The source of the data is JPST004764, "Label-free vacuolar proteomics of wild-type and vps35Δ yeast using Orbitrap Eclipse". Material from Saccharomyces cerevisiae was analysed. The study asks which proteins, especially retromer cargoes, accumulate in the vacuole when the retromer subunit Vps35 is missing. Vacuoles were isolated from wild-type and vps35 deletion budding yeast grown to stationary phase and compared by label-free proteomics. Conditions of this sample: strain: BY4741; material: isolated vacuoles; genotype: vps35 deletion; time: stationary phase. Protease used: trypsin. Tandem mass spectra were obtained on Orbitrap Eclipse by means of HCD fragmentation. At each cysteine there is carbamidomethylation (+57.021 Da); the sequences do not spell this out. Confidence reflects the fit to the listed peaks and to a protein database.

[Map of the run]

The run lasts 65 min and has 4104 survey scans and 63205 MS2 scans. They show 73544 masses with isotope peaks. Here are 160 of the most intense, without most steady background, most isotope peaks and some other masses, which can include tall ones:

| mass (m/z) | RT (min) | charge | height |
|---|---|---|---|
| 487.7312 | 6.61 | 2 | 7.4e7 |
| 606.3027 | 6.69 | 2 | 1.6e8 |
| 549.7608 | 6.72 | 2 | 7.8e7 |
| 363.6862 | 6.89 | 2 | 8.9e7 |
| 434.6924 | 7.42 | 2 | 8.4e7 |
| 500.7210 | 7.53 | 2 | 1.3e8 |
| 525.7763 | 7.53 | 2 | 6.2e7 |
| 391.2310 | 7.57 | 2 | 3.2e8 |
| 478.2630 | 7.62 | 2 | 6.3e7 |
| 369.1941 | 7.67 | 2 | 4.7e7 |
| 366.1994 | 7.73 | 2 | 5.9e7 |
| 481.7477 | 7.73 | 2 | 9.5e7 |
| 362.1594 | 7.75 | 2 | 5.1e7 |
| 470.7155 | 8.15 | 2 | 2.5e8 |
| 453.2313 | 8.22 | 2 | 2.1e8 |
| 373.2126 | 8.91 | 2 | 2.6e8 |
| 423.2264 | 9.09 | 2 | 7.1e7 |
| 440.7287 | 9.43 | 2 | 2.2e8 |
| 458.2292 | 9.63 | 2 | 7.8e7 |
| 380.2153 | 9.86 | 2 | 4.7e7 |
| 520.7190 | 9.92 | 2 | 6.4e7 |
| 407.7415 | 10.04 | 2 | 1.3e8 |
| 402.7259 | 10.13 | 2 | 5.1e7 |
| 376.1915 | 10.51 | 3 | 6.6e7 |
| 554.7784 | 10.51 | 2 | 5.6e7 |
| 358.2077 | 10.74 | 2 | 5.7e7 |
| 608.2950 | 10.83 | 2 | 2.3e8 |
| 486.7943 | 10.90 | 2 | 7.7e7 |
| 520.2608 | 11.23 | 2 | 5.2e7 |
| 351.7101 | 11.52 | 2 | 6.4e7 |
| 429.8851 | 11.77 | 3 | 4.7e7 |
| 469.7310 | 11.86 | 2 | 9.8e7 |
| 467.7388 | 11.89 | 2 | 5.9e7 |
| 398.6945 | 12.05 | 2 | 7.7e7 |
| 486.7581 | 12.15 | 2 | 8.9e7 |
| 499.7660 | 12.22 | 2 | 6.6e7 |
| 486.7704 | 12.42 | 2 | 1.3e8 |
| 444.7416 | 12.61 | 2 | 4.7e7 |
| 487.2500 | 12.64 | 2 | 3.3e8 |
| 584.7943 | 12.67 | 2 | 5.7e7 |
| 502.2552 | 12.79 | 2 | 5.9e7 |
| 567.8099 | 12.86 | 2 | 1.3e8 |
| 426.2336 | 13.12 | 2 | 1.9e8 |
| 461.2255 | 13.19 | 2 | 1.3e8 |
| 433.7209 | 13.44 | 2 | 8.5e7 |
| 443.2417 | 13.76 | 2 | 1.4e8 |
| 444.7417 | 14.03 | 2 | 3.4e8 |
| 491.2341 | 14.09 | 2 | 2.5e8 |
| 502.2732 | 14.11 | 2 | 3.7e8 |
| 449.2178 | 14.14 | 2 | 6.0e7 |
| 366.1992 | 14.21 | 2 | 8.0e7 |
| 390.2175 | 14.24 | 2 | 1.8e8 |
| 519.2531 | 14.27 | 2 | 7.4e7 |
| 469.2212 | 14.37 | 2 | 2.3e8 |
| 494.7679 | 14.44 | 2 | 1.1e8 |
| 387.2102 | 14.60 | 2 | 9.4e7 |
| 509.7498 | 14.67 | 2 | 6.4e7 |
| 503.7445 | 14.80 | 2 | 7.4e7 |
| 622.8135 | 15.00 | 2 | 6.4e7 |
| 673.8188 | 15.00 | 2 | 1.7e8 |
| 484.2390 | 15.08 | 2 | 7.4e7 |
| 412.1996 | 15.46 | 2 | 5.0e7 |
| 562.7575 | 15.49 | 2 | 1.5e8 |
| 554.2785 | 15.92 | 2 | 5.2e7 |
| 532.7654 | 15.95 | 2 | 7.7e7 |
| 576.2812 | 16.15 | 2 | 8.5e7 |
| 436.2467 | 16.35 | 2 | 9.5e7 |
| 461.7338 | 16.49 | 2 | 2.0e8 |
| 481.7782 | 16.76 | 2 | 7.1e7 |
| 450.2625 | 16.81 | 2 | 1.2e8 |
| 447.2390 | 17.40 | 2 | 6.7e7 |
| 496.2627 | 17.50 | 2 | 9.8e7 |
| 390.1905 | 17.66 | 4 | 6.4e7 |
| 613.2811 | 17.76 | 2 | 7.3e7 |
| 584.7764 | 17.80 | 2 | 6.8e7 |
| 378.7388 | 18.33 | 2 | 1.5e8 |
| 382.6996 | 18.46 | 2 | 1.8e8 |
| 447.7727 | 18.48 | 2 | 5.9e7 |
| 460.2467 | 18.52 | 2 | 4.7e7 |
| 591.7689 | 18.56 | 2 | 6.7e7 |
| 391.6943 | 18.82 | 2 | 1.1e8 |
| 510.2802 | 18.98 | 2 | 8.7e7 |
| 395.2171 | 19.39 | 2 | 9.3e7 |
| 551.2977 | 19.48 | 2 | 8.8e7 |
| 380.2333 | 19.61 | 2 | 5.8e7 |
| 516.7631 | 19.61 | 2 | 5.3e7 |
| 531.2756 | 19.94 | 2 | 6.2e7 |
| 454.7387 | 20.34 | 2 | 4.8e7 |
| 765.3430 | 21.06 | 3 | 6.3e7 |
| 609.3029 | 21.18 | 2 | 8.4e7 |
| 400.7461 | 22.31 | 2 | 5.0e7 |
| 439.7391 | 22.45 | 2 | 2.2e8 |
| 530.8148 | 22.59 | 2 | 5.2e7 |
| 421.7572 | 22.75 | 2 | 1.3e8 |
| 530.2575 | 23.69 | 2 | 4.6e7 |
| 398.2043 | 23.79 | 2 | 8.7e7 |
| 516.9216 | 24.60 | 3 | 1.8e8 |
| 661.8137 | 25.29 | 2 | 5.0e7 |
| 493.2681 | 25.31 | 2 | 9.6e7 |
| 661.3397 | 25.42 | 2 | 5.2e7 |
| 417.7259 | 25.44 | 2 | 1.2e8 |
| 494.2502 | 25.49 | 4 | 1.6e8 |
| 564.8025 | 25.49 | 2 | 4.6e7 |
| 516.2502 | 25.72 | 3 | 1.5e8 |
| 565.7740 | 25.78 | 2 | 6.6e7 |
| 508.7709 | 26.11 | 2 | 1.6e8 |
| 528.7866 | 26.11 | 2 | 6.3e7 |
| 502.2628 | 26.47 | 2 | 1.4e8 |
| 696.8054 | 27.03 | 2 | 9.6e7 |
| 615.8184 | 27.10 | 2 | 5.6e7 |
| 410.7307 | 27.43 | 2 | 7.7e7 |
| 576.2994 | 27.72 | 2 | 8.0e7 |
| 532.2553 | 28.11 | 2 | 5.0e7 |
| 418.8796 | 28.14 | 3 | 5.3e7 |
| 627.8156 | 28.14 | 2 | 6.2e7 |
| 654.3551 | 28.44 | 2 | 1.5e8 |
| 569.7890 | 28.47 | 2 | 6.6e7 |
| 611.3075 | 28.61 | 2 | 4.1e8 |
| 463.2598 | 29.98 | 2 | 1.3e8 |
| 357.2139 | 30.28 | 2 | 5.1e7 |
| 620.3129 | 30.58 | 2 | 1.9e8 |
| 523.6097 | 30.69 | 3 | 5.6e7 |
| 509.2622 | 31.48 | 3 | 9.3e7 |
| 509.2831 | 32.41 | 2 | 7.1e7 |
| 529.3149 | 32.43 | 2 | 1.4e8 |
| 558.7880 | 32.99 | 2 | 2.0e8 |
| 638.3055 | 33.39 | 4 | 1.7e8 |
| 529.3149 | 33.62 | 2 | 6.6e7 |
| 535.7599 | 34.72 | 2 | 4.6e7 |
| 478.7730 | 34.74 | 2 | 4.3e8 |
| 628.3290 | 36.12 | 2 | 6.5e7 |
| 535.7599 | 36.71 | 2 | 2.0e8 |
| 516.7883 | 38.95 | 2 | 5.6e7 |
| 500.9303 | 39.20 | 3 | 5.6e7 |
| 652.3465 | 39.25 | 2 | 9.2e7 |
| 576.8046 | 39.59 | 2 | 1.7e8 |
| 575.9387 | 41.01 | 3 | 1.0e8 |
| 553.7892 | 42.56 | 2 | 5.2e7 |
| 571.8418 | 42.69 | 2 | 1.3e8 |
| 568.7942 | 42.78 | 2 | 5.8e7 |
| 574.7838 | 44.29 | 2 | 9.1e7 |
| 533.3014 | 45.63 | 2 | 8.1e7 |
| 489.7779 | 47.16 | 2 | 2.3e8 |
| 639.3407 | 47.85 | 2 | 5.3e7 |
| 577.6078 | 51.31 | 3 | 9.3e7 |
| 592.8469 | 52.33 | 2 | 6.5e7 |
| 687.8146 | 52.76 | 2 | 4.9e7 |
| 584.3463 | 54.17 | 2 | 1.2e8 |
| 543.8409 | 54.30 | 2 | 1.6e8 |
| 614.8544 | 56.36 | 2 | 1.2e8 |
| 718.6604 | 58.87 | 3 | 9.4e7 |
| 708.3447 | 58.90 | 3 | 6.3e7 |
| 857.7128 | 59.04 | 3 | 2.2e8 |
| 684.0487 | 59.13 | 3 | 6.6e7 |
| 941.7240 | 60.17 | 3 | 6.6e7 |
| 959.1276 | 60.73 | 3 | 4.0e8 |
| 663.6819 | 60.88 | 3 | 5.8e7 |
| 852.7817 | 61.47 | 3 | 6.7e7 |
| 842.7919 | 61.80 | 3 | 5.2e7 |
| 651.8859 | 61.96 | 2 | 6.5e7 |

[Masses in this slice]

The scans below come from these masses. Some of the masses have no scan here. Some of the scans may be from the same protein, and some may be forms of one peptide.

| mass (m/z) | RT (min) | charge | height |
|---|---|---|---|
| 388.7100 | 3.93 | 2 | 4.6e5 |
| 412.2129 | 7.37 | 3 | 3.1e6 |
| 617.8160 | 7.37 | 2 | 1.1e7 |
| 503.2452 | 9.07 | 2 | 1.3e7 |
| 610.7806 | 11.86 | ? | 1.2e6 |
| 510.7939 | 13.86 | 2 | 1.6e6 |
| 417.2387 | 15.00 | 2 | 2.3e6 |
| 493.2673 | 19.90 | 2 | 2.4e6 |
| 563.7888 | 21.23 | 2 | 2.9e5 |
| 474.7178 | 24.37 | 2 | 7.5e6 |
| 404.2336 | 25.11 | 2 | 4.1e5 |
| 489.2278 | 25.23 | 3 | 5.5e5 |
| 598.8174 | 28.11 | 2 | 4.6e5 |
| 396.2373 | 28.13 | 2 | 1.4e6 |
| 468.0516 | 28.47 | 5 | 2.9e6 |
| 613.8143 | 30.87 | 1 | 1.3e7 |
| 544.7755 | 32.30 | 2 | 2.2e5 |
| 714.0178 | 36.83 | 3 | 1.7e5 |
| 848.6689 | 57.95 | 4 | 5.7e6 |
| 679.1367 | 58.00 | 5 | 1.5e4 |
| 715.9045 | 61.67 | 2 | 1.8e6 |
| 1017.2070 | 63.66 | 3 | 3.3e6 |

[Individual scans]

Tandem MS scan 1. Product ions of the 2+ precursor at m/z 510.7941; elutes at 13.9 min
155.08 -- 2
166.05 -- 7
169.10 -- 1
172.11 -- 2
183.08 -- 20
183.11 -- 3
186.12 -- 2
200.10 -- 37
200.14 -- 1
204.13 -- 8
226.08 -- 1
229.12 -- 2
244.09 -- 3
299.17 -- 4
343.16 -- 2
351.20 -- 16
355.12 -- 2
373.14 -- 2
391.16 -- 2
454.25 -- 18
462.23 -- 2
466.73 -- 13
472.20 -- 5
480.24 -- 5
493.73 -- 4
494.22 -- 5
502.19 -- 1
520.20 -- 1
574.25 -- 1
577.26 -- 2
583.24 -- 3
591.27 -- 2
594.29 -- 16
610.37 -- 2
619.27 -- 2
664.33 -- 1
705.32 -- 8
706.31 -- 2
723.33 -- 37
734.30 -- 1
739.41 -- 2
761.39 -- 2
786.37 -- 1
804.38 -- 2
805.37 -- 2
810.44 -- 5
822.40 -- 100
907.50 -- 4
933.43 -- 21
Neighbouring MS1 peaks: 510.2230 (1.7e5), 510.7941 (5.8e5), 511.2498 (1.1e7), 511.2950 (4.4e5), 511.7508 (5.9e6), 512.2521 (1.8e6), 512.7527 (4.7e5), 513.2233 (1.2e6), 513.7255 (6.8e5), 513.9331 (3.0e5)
Suggested sequence: IPAEHLNVK
How sure: leaning, 70%
Peaks accounted for: 454.25 [y8++], 610.37 [y5], 739.41 [y6], 810.44 [y7], 907.50 [y8]

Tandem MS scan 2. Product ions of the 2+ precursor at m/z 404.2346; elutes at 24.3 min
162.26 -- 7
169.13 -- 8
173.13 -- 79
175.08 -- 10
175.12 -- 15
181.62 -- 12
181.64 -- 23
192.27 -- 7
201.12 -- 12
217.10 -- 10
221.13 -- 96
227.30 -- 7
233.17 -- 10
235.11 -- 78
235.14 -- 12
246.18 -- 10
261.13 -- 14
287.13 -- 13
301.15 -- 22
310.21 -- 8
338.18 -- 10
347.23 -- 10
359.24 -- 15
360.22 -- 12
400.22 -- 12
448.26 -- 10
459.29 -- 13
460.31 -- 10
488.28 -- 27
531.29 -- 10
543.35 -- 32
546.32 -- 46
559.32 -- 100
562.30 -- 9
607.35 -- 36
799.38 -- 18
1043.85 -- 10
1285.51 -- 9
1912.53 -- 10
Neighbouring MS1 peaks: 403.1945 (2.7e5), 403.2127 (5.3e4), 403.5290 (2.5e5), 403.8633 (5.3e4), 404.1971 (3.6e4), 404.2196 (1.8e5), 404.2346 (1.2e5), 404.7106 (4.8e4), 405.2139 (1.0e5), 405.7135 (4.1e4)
Suggested sequence: SLM(ox)LTVK
How sure: confident, 98%
Peaks accounted for: 173.13 [a2], 201.12 [b2], 246.18 [y2], 347.23 [y3], 460.31 [y4], 543.35 [y5-CH4SO], 607.35 [y5]

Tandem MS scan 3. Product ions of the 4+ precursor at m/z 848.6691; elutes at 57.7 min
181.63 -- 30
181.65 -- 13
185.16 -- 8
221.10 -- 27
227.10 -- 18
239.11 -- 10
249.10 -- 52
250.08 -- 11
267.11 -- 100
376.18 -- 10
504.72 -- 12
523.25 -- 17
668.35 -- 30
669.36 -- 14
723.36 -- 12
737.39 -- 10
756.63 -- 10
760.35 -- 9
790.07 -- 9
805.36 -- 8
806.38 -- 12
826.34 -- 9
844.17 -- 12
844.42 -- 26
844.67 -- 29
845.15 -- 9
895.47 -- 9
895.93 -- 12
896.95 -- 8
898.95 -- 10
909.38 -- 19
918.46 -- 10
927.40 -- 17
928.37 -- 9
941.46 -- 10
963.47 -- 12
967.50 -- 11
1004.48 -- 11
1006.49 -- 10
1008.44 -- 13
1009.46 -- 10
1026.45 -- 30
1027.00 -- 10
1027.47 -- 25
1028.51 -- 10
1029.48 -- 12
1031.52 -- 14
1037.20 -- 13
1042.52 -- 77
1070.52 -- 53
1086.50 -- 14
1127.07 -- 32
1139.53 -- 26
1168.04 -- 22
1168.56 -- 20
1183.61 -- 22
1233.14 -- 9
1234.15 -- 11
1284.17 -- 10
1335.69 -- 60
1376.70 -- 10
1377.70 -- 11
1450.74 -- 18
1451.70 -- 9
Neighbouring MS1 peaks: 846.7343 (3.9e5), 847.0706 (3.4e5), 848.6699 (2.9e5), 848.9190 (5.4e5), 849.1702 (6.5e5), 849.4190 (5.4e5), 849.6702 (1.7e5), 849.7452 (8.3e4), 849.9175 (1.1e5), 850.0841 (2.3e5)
Suggested sequence: EHPEFGETVLLSEQVSHHPPVTAFSIFNDK
How sure: fairly confident, 90%
Peaks accounted for: 227.10 [PE internal], 239.11 [a2], 249.10 [b2-H2O], 267.11 [b2], 376.18 [y3], 504.72 [b9-H2O++], 523.25 [y4], 668.35 [y12++], 723.36 [y6], 826.34 [b7], 844.17 [p-H2O++++], 844.42 [p-NH3++++], 844.67 [p-NH3++++ M+1], 909.38 [b8-H2O], 927.40 [b8], 941.46 [y8], 1008.44 [b9-H2O], 1026.45 [b9], 1027.00 [y18++], 1042.52 [y9], 1070.52 [y19++], 1127.07 [y20++], 1139.53 [b10], 1183.61 [y21++], 1233.14 [y22++], 1335.69 [y12], 1376.70 [y25++]

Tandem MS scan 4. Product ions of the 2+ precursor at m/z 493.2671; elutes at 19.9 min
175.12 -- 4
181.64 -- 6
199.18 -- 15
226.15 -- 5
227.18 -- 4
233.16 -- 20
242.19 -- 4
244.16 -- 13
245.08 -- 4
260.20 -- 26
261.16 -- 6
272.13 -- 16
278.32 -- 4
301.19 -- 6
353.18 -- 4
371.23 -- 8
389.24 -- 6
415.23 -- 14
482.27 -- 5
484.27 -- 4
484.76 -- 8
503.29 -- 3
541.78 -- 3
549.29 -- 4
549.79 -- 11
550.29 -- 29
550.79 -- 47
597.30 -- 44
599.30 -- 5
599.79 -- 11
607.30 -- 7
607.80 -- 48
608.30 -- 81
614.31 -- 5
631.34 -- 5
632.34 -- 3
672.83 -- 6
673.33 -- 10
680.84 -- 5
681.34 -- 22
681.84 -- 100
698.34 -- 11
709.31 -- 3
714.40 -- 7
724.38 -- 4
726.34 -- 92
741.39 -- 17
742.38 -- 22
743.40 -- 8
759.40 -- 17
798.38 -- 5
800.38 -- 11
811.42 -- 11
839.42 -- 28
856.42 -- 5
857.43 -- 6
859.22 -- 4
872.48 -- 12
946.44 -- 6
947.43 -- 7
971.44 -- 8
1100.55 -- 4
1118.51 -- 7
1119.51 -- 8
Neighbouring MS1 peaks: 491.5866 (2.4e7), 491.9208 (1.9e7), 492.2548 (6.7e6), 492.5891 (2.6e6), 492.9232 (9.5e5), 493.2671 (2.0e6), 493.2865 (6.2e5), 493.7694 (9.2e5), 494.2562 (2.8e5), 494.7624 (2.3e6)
Suggested sequence: RDPLDEIK
How sure: confident, 98%
Peaks accounted for: 242.19 [y2-H2O], 260.20 [y2], 272.13 [b2], 371.23 [y3-H2O], 389.24 [y3], 482.27 [b4], 484.27 [p-H2O++], 484.76 [p-NH3++], 597.30 [b5], 709.31 [b6-NH3], 714.40 [y6], 726.34 [b6], 811.42 [y7-H2O], 839.42 [b7]

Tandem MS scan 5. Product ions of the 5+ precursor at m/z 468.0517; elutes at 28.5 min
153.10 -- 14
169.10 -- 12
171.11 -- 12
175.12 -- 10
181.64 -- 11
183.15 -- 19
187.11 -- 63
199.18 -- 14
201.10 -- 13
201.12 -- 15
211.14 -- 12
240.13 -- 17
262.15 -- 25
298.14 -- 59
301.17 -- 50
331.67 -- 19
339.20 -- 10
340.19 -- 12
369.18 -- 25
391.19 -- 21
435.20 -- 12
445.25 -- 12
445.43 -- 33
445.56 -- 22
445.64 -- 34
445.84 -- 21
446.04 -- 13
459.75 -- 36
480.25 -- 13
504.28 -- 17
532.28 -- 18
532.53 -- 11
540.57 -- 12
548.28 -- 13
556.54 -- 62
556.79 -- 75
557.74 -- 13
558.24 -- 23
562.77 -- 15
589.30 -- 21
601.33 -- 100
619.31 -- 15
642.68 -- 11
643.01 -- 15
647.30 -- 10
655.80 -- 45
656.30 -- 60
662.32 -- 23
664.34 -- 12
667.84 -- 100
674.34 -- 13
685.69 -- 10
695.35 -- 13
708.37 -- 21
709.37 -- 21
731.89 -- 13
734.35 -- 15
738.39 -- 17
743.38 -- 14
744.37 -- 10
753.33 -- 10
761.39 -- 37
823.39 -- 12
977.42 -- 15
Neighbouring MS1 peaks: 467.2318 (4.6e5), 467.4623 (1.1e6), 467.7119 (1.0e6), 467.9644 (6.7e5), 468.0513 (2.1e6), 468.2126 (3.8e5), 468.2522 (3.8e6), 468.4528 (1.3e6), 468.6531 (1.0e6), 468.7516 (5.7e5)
Suggested sequence: IPAEHLNVKPLEEQHPLESR
How sure: confident, 99%
Peaks accounted for: 175.12 [y1], 183.15 [a2], 211.14 [b2], 262.15 [y2], 298.14 [PAE internal], 301.17 [y5++], 340.19 [PLE internal], 391.19 [y3], 435.20 [PAEH internal], 445.43 [y19^5], 445.56 [y11+++], 445.64 [y19^5 M+1], 445.84 [y19^5 M+2], 446.04 [y19^5 M+3], 504.28 [y4], 548.28 [b5], 562.77 [y9++], 601.33 [y5], 619.31 [y10++], 642.68 [y16+++], 643.01 [y16+++ M+1], 662.32 [PAEHLN internal], 667.84 [y11++], 685.69 [y17+++], 709.37 [y18+++], 731.89 [y12++], 738.39 [y6]

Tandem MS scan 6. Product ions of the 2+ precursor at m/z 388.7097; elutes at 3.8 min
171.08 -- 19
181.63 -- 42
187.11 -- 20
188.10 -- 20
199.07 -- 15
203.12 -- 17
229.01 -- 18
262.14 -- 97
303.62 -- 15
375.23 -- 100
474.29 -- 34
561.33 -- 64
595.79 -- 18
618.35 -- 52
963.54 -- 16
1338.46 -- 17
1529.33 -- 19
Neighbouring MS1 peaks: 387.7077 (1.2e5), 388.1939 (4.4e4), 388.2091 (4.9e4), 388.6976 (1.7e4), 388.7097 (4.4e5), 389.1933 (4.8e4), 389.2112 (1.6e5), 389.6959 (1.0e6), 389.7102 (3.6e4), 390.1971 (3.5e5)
Suggested sequence: NTSVIDK
How sure: confident, 99%
Peaks accounted for: 187.11 [SV internal], 188.10 [a2], 199.07 [b2-NH3], 262.14 [y2], 375.23 [y3], 474.29 [y4], 561.33 [y5]

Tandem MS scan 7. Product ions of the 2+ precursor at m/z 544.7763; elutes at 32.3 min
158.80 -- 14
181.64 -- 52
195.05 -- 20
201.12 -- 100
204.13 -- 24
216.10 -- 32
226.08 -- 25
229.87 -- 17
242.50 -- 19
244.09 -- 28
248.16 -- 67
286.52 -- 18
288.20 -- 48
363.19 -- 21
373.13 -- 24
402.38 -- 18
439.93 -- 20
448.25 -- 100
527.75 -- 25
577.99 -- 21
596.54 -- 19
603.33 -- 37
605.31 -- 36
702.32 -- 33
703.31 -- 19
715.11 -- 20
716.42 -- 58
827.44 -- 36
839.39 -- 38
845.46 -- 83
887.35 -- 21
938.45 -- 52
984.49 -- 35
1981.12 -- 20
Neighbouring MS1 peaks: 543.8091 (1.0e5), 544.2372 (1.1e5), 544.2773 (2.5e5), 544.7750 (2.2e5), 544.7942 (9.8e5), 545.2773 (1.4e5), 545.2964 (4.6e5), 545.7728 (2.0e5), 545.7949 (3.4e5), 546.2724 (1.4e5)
Suggested sequence: NEEIEDVLK
How sure: fairly confident, 90%
Peaks accounted for: 216.10 [a2], 226.08 [b2-H2O], 244.09 [b2], 373.13 [b3], 603.33 [y5], 716.42 [y6], 827.44 [y7-H2O], 845.46 [y7]

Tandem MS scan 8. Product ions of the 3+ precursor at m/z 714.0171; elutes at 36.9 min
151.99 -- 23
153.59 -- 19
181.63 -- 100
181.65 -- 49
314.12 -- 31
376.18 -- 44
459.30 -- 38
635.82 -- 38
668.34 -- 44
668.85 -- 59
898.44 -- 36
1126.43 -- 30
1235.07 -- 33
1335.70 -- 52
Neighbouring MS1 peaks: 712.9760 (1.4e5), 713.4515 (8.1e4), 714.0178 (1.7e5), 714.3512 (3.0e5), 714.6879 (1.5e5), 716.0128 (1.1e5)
Suggested sequence: SEQVSHHPPVTAFSIFNDK
How sure: tentative, 45%
Peaks accounted for: 376.18 [y3], 635.82 [b12++], 668.34 [y12++], 668.85 [y12++ M+1], 898.44 [y16++], 1335.70 [y12]

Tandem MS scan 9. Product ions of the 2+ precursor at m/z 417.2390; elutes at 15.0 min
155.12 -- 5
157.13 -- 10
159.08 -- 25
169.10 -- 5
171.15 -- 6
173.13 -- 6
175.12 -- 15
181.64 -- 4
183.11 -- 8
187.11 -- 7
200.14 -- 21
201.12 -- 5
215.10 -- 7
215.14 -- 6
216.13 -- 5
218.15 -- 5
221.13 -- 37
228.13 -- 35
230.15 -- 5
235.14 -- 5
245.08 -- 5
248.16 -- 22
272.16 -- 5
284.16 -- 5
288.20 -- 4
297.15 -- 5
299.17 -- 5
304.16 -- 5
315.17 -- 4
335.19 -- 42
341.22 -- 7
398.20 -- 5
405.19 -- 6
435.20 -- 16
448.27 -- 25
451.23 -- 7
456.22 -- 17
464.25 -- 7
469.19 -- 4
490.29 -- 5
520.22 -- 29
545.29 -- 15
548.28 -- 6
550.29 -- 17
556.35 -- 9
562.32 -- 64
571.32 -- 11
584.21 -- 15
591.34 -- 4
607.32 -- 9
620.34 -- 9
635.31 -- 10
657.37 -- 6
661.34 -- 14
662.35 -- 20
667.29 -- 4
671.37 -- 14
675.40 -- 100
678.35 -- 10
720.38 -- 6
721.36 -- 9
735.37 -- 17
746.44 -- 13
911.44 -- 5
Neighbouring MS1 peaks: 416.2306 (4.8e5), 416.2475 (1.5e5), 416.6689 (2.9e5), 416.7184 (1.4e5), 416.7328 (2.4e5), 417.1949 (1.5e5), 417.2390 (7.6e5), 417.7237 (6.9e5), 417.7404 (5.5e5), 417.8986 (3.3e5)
Suggested sequence: SALNLSTK
How sure: confident, 99%
Peaks accounted for: 159.08 [b2], 230.15 [y2-H2O], 248.16 [y2], 272.16 [b3], 297.15 [NLS-H2O internal], 299.17 [ALN internal], 315.17 [NLS internal], 335.19 [y3], 341.22 [LNL internal], 448.27 [y4], 545.29 [y5-NH3], 562.32 [y5], 675.40 [y6], 746.44 [y7]

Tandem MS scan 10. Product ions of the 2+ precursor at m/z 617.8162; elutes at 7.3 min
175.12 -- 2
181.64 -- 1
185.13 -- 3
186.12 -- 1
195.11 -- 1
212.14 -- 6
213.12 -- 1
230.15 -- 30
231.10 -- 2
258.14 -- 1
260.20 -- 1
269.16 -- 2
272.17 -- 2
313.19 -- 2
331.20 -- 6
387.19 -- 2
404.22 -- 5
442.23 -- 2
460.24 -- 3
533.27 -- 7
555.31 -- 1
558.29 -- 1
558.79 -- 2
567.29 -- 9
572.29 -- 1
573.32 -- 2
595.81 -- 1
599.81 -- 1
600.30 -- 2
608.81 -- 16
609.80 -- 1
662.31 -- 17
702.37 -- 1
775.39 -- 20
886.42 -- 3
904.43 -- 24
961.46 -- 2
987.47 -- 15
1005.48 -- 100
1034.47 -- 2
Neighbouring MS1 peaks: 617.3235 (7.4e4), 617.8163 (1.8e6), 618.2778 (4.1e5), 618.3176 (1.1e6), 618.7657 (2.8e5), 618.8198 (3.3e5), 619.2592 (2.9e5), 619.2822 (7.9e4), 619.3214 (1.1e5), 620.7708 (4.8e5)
Suggested sequence: TKTELEETQR
How sure: confident, 99%
Peaks accounted for: 175.12 [y1], 212.14 [b2-H2O], 213.12 [b2-NH3], 230.15 [b2], 231.10 [TE internal], 313.19 [b3-H2O], 331.20 [b3], 404.22 [y3], 442.23 [b4-H2O], 460.24 [b4], 533.27 [y4], 555.31 [b5-H2O], 558.29 [y9-H2O++], 567.29 [y9++], 573.32 [b5], 608.81 [p-H2O++], 662.31 [y5], 702.37 [b6], 775.39 [y6], 886.42 [y7-H2O], 904.43 [y7], 987.47 [y8-H2O], 1005.48 [y8]

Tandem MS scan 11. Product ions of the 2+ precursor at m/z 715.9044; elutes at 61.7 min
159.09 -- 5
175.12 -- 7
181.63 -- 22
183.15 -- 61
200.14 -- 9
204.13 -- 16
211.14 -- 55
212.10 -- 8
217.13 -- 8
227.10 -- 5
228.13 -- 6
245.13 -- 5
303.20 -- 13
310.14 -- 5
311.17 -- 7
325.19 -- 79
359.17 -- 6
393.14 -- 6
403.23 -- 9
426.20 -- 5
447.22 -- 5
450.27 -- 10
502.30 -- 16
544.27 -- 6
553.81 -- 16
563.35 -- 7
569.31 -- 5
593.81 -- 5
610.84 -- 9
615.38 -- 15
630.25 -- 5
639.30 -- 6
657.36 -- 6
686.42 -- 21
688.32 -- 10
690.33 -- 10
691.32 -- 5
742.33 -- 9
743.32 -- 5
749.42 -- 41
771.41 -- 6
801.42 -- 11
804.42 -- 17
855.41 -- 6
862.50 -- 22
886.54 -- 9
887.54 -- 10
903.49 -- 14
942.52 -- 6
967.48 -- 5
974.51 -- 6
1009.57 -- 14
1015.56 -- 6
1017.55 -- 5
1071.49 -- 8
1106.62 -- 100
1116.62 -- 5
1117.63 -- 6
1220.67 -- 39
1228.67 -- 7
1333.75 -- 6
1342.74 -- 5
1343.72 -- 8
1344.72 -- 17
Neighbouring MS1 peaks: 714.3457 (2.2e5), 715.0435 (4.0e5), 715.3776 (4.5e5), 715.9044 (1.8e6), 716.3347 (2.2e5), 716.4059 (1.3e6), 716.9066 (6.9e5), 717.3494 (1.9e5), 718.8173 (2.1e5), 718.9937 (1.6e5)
Suggested sequence: PLNPFLGELFVGK
How sure: confident, 99%
Peaks accounted for: 183.15 [a2], 200.14 [LN-CO internal], 204.13 [y2], 211.14 [b2], 212.10 [NP internal], 217.13 [PF-CO internal], 228.13 [LN internal], 245.13 [PF internal], 303.20 [y3], 325.19 [b3], 359.17 [NPF internal], 447.22 [FLGE internal], 450.27 [y4], 544.27 [PFLGE internal], 553.81 [y10++], 563.35 [y5], 569.31 [b5], 610.84 [y11++], 657.36 [PFLGEL internal], 749.42 [y7], 862.50 [y8], 1009.57 [y9], 1106.62 [y10], 1220.67 [y11], 1333.75 [y12]

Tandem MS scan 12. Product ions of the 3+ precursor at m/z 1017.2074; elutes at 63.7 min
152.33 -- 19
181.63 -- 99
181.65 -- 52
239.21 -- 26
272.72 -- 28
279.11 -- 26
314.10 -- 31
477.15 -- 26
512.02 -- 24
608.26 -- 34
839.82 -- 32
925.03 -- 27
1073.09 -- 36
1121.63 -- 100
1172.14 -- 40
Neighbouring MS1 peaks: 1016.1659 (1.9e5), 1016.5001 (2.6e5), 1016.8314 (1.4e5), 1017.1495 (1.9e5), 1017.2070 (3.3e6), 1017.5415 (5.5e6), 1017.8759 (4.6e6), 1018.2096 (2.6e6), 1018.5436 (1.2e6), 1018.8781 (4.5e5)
Suggested sequence: DESYLVTPPPLHIEGILVASPFVELEGK
How sure: tentative, 60%
Peaks accounted for: 314.10 [b3-H2O], 477.15 [b4-H2O], 608.26 [b5], 1073.09 [y20++], 1121.63 [y21++], 1172.14 [y22++]

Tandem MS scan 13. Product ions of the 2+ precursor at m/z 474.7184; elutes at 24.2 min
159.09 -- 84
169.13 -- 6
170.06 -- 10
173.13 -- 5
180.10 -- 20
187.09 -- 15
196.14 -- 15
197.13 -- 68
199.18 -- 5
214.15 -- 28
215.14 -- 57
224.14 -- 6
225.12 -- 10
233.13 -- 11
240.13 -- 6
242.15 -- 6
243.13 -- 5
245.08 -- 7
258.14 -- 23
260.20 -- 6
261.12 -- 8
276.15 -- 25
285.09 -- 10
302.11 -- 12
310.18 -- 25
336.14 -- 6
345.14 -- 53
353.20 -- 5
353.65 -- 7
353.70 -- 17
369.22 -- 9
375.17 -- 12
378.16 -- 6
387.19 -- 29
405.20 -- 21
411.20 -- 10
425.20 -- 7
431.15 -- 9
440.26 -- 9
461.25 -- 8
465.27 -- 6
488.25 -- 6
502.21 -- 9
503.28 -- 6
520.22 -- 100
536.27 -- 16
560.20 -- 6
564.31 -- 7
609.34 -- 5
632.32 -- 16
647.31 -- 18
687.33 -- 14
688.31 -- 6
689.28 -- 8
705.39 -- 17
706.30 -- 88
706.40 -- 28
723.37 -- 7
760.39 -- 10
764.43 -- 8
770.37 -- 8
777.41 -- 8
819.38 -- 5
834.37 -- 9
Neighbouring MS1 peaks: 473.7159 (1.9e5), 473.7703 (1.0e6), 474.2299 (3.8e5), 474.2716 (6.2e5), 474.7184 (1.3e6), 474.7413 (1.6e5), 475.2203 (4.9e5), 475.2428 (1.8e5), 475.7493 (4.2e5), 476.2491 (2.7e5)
Suggested sequence: ELWDEEK
How sure: confident, 98%
Peaks accounted for: 159.09 [imm. W], 215.14 [a2], 225.12 [b2-H2O], 243.13 [b2], 245.08 [DE internal], 258.14 [y2-H2O], 276.15 [y2], 302.11 [WD internal], 345.14 [y5-NH3++], 353.65 [y5++], 387.19 [y3-H2O], 405.20 [y3], 411.20 [b3-H2O], 431.15 [WDE internal], 502.21 [y4-H2O], 520.22 [y4], 560.20 [WDEE internal], 689.28 [y5-NH3], 706.30 [y5], 819.38 [y6]

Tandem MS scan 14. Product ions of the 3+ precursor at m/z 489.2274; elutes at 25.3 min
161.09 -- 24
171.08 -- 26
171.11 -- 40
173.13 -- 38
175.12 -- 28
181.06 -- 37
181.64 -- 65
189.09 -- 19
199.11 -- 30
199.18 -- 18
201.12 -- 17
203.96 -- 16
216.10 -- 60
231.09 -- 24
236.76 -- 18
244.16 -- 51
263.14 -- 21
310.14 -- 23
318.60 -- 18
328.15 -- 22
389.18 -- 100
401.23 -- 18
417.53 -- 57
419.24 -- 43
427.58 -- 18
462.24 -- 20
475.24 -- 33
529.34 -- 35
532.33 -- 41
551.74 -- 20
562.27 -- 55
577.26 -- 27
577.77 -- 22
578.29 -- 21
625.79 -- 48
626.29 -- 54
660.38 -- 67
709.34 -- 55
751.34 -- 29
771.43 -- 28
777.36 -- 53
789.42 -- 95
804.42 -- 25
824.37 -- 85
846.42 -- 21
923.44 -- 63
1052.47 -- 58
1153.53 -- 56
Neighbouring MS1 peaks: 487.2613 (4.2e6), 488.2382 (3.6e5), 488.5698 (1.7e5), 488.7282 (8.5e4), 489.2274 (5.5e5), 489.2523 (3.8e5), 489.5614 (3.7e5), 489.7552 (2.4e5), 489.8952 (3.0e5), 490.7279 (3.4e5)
Suggested sequence: SQPTEVDFSHYR
How sure: confident, 99%
Peaks accounted for: 175.12 [y1], 216.10 [b2], 310.14 [PTE-H2O internal], 328.15 [PTE internal], 417.53 [y10+++], 475.24 [y3], 562.27 [y4], 577.26 [y9++], 625.79 [y10++], 626.29 [y10++ M+1], 709.34 [y5], 824.37 [y6], 923.44 [y7], 1052.47 [y8], 1153.53 [y9]

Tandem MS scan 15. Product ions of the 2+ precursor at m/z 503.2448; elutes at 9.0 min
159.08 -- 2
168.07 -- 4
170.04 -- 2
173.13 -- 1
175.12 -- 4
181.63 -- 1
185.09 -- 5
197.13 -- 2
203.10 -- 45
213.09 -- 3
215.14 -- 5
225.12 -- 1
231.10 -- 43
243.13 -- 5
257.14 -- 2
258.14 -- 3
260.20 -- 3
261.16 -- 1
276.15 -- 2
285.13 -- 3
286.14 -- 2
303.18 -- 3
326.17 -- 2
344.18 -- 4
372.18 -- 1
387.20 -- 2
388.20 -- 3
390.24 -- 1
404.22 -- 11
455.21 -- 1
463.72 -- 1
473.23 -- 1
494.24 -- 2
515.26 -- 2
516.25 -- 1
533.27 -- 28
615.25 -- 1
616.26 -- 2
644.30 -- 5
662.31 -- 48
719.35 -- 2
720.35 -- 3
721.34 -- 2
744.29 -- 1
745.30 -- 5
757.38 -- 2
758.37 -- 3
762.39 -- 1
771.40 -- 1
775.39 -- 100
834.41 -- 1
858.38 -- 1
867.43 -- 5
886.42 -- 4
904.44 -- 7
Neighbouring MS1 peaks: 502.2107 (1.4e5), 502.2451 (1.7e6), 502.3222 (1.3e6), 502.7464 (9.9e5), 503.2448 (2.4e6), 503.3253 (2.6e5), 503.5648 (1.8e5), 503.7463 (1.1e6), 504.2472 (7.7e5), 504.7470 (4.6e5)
Against scan 10, the neutral mass is about 229.14 Da lighter. Recurring here: that scan's y1, y3, y4, y5, y6 and y7. Moved by the same mass: that scan's b4 to 231.10 (b2 here), b5 to 344.18 (b3 here), b6 to 473.23 (b4 here).
Suggested sequence: TELEETQR
How sure: confident, 99%
Peaks accounted for: 175.12 [y1], 203.10 [a2], 213.09 [b2-H2O], 215.14 [EL-CO internal], 225.12 [EL-H2O internal], 231.10 [b2], 243.13 [EL internal], 303.18 [y2], 326.17 [b3-H2O], 344.18 [b3], 372.18 [ELE internal], 387.20 [y3-NH3], 388.20 [y6++], 404.22 [y3], 455.21 [b4-H2O], 473.23 [b4], 494.24 [p-H2O++], 515.26 [y4-H2O], 533.27 [y4], 644.30 [y5-H2O], 662.31 [y5], 757.38 [y6-H2O], 758.37 [y6-NH3], 775.39 [y6], 886.42 [y7-H2O], 904.44 [y7]

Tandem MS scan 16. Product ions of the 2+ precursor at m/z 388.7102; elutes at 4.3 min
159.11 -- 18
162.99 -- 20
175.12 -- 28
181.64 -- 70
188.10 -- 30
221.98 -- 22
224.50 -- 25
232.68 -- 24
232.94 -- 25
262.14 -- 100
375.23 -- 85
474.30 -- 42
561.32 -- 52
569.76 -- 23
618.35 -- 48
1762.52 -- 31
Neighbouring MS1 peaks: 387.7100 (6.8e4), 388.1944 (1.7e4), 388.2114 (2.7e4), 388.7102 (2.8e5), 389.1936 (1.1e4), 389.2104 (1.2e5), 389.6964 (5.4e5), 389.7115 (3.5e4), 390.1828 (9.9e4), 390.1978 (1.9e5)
Same precursor as scan 6 and at about the same time. Recurring here: scan 6's y2, y3, y4 and y5.
Suggested sequence: NTSVIDK
How sure: confident, 98%
Peaks accounted for: 188.10 [a2], 262.14 [y2], 375.23 [y3], 474.30 [y4], 561.32 [y5]

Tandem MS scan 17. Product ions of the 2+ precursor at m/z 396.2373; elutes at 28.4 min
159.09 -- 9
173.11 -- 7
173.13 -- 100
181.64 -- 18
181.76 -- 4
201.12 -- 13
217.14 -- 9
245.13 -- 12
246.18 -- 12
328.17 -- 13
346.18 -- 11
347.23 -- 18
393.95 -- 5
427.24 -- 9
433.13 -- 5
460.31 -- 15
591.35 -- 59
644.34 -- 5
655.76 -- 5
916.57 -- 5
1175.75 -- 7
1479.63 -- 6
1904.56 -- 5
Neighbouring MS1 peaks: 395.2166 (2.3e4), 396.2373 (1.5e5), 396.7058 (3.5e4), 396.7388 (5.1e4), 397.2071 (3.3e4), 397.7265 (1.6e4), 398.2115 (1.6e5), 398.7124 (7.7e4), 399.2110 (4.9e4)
Relative to scan 2, this peptide measures about 15.99 Da lighter. Shared peaks include that scan's b2, y2, y3 and y4. Shifted by that mass: that scan's y5 to 591.35.
Suggested sequence: SLMLTVK
How sure: confident, 98%
Peaks accounted for: 173.13 [a2], 201.12 [b2], 217.14 [LM-CO internal], 245.13 [LM internal], 246.18 [y2], 328.17 [MLT-H2O internal], 346.18 [MLT internal], 347.23 [y3], 427.24 [b4-H2O], 460.31 [y4], 591.35 [y5]

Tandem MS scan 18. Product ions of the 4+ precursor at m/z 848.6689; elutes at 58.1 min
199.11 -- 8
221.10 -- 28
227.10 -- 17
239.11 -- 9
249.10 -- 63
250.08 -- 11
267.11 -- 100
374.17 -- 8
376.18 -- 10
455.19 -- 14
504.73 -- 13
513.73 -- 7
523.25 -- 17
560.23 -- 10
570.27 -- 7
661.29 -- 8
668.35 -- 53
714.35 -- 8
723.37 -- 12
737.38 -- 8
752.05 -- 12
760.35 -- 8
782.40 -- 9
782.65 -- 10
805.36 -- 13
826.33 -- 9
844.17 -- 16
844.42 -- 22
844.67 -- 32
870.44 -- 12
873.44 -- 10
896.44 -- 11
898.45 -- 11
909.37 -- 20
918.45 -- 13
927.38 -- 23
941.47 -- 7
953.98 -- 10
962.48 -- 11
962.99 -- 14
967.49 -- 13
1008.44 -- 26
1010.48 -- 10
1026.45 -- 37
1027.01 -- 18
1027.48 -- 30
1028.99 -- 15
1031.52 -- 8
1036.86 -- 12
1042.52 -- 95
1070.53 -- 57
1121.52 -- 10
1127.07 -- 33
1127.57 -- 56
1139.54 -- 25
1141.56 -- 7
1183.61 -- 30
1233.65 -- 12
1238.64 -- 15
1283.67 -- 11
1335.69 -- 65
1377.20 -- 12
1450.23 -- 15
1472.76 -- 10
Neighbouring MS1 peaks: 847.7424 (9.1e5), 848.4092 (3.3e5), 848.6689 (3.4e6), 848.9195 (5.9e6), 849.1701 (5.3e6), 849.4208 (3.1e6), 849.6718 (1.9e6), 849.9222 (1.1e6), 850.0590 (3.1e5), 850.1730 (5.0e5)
The same precursor as scan 3 and at about the same time. Shared peaks include that scan's y8, y9, y12, y12++, y18++, y19++, y20++ and y21++.
Suggested sequence: EHPEFGETVLLSEQVSHHPPVTAFSIFNDK
How sure: confident, 99%
Peaks accounted for: 199.11 [PE-CO internal], 227.10 [PE internal], 239.11 [a2], 249.10 [b2-H2O], 267.11 [b2], 374.17 [PEF internal], 376.18 [y3], 455.19 [b8-H2O++], 504.73 [b9-H2O++], 513.73 [b9++], 523.25 [y4], 560.23 [PEFGE internal], 570.27 [b10++], 668.35 [y12++], 723.37 [y6], 826.33 [b7], 844.17 [p-H2O++++], 844.42 [p-NH3++++], 844.67 [p-NH3++++ M+1], 870.44 [y7], 898.45 [y16++], 909.37 [b8-H2O], 927.38 [b8], 941.47 [y8], 953.98 [y17-NH3++], 962.48 [y17++], 962.99 [y17++ M+1], 1008.44 [b9-H2O], 1026.45 [b9], 1027.01 [y18++], 1028.99 [b18++], 1042.52 [y9], 1070.53 [y19++], 1121.52 [b10-H2O], 1127.07 [y20++], 1127.57 [y20++ M+1], 1139.54 [b10], 1183.61 [y21++], 1238.64 [y11], 1283.67 [y23++], 1335.69 [y12], 1450.23 [y26++], 1472.76 [y13]

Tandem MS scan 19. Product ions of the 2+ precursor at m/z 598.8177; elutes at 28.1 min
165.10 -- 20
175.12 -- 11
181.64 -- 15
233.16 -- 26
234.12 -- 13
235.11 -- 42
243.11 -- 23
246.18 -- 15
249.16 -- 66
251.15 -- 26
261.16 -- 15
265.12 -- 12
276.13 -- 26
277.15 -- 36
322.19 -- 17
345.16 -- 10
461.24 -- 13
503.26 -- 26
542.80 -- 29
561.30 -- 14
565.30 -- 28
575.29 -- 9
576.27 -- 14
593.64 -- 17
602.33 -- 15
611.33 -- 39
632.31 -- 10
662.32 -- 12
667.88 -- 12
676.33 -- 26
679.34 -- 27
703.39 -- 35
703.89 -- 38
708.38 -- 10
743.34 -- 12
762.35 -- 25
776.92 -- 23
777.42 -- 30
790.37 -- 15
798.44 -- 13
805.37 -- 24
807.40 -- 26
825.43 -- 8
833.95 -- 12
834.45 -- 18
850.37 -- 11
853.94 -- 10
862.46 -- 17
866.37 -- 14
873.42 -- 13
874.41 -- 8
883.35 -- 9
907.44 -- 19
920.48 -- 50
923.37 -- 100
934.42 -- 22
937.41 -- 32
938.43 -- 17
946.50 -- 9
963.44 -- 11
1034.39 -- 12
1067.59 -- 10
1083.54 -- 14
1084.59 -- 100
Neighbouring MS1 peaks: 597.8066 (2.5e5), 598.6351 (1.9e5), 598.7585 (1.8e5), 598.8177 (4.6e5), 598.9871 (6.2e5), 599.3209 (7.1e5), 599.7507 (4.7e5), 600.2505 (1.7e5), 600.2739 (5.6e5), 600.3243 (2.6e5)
Suggested sequence: LYLQNPAYSK
How sure: confident, 99%
Peaks accounted for: 249.16 [a2], 277.15 [b2], 565.30 [y5], 662.32 [y6-NH3], 679.34 [y6], 790.37 [y7-NH3], 807.40 [y7], 920.48 [y8], 1083.54 [y9]

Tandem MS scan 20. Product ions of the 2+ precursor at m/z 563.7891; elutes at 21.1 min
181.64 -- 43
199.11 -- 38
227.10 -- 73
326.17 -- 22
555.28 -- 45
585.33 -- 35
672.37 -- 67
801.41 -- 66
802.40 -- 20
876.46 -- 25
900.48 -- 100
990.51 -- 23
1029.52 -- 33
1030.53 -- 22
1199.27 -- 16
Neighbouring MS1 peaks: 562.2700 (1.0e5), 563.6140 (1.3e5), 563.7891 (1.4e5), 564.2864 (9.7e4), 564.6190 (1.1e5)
Suggested sequence: PEVESPELAR
How sure: confident, 99%
Peaks accounted for: 199.11 [a2], 227.10 [b2], 326.17 [b3], 555.28 [p-NH3++], 585.33 [y5], 672.37 [y6], 801.41 [y7], 900.48 [y8], 1029.52 [y9]

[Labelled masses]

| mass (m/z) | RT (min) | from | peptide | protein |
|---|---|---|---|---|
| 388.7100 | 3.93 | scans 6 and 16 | NTSVIDK | ATP7 |
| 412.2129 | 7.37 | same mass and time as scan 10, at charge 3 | TKTELEETQR | KES1 |
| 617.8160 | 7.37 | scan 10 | TKTELEETQR | KES1 |
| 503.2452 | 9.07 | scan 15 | TELEETQR | KES1 |
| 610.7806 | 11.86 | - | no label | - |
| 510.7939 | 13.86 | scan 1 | IPAEHLNVK (uncertain) | KES1, if the peptide is right |
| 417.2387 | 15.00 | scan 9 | SALNLSTK | KES1 |
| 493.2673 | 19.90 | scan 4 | RDPLDEIK | CDC31 |
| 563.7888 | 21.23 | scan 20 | PEVESPELAR | KES1 |
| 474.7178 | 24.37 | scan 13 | ELWDEEK | KES1 |
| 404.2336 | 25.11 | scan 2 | SLM(ox)LTVK | KES1 |
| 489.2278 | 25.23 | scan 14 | SQPTEVDFSHYR | ATP7 |
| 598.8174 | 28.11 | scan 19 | LYLQNPAYSK | KTR7 |
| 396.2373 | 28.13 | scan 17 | SLMLTVK | KES1 |
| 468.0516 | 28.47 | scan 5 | IPAEHLNVKPLEEQHPLESR | KES1 |
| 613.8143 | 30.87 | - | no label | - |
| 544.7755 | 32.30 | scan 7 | NEEIEDVLK | KTR7 |
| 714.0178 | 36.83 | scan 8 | SEQVSHHPPVTAFSIFNDK (only a guess) | KES1, if the peptide is right |
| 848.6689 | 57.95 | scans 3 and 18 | EHPEFGETVLLSEQVSHHPPVTAFSIFNDK | KES1 |
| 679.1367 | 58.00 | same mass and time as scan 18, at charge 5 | EHPEFGETVLLSEQVSHHPPVTAFSIFNDK | KES1 |
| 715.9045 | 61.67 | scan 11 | PLNPFLGELFVGK | KES1 |
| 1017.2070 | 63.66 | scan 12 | DESYLVTPPPLHIEGILVASPFVELEGK (uncertain) | KES1, if the peptide is right |

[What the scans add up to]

- Scans 2, 3, 5, 9, 10, 11, 13, 15, 17, 18 and 20: 9 peptides of Oxysterol-binding protein homolog 4 (KES1, P35844). These scans cover residues 72-81, 110-122, 127-156, 174-180, 295-314, 335-344, 389-396 and 424-430 of its 434 residues. Scans 1, 8 and 12 may belong here too.
- Scans 6, 14 and 16: 2 peptides of ATP synthase subunit d, mitochondrial (ATP7, P30902). These scans cover residues 49-60 and 65-71 of its 174 residues.
- Scans 7 and 19: 2 peptides of Probable mannosyltransferase KTR7 (KTR7, P40504). These scans cover residues 78-87 and 98-106 of its 517 residues.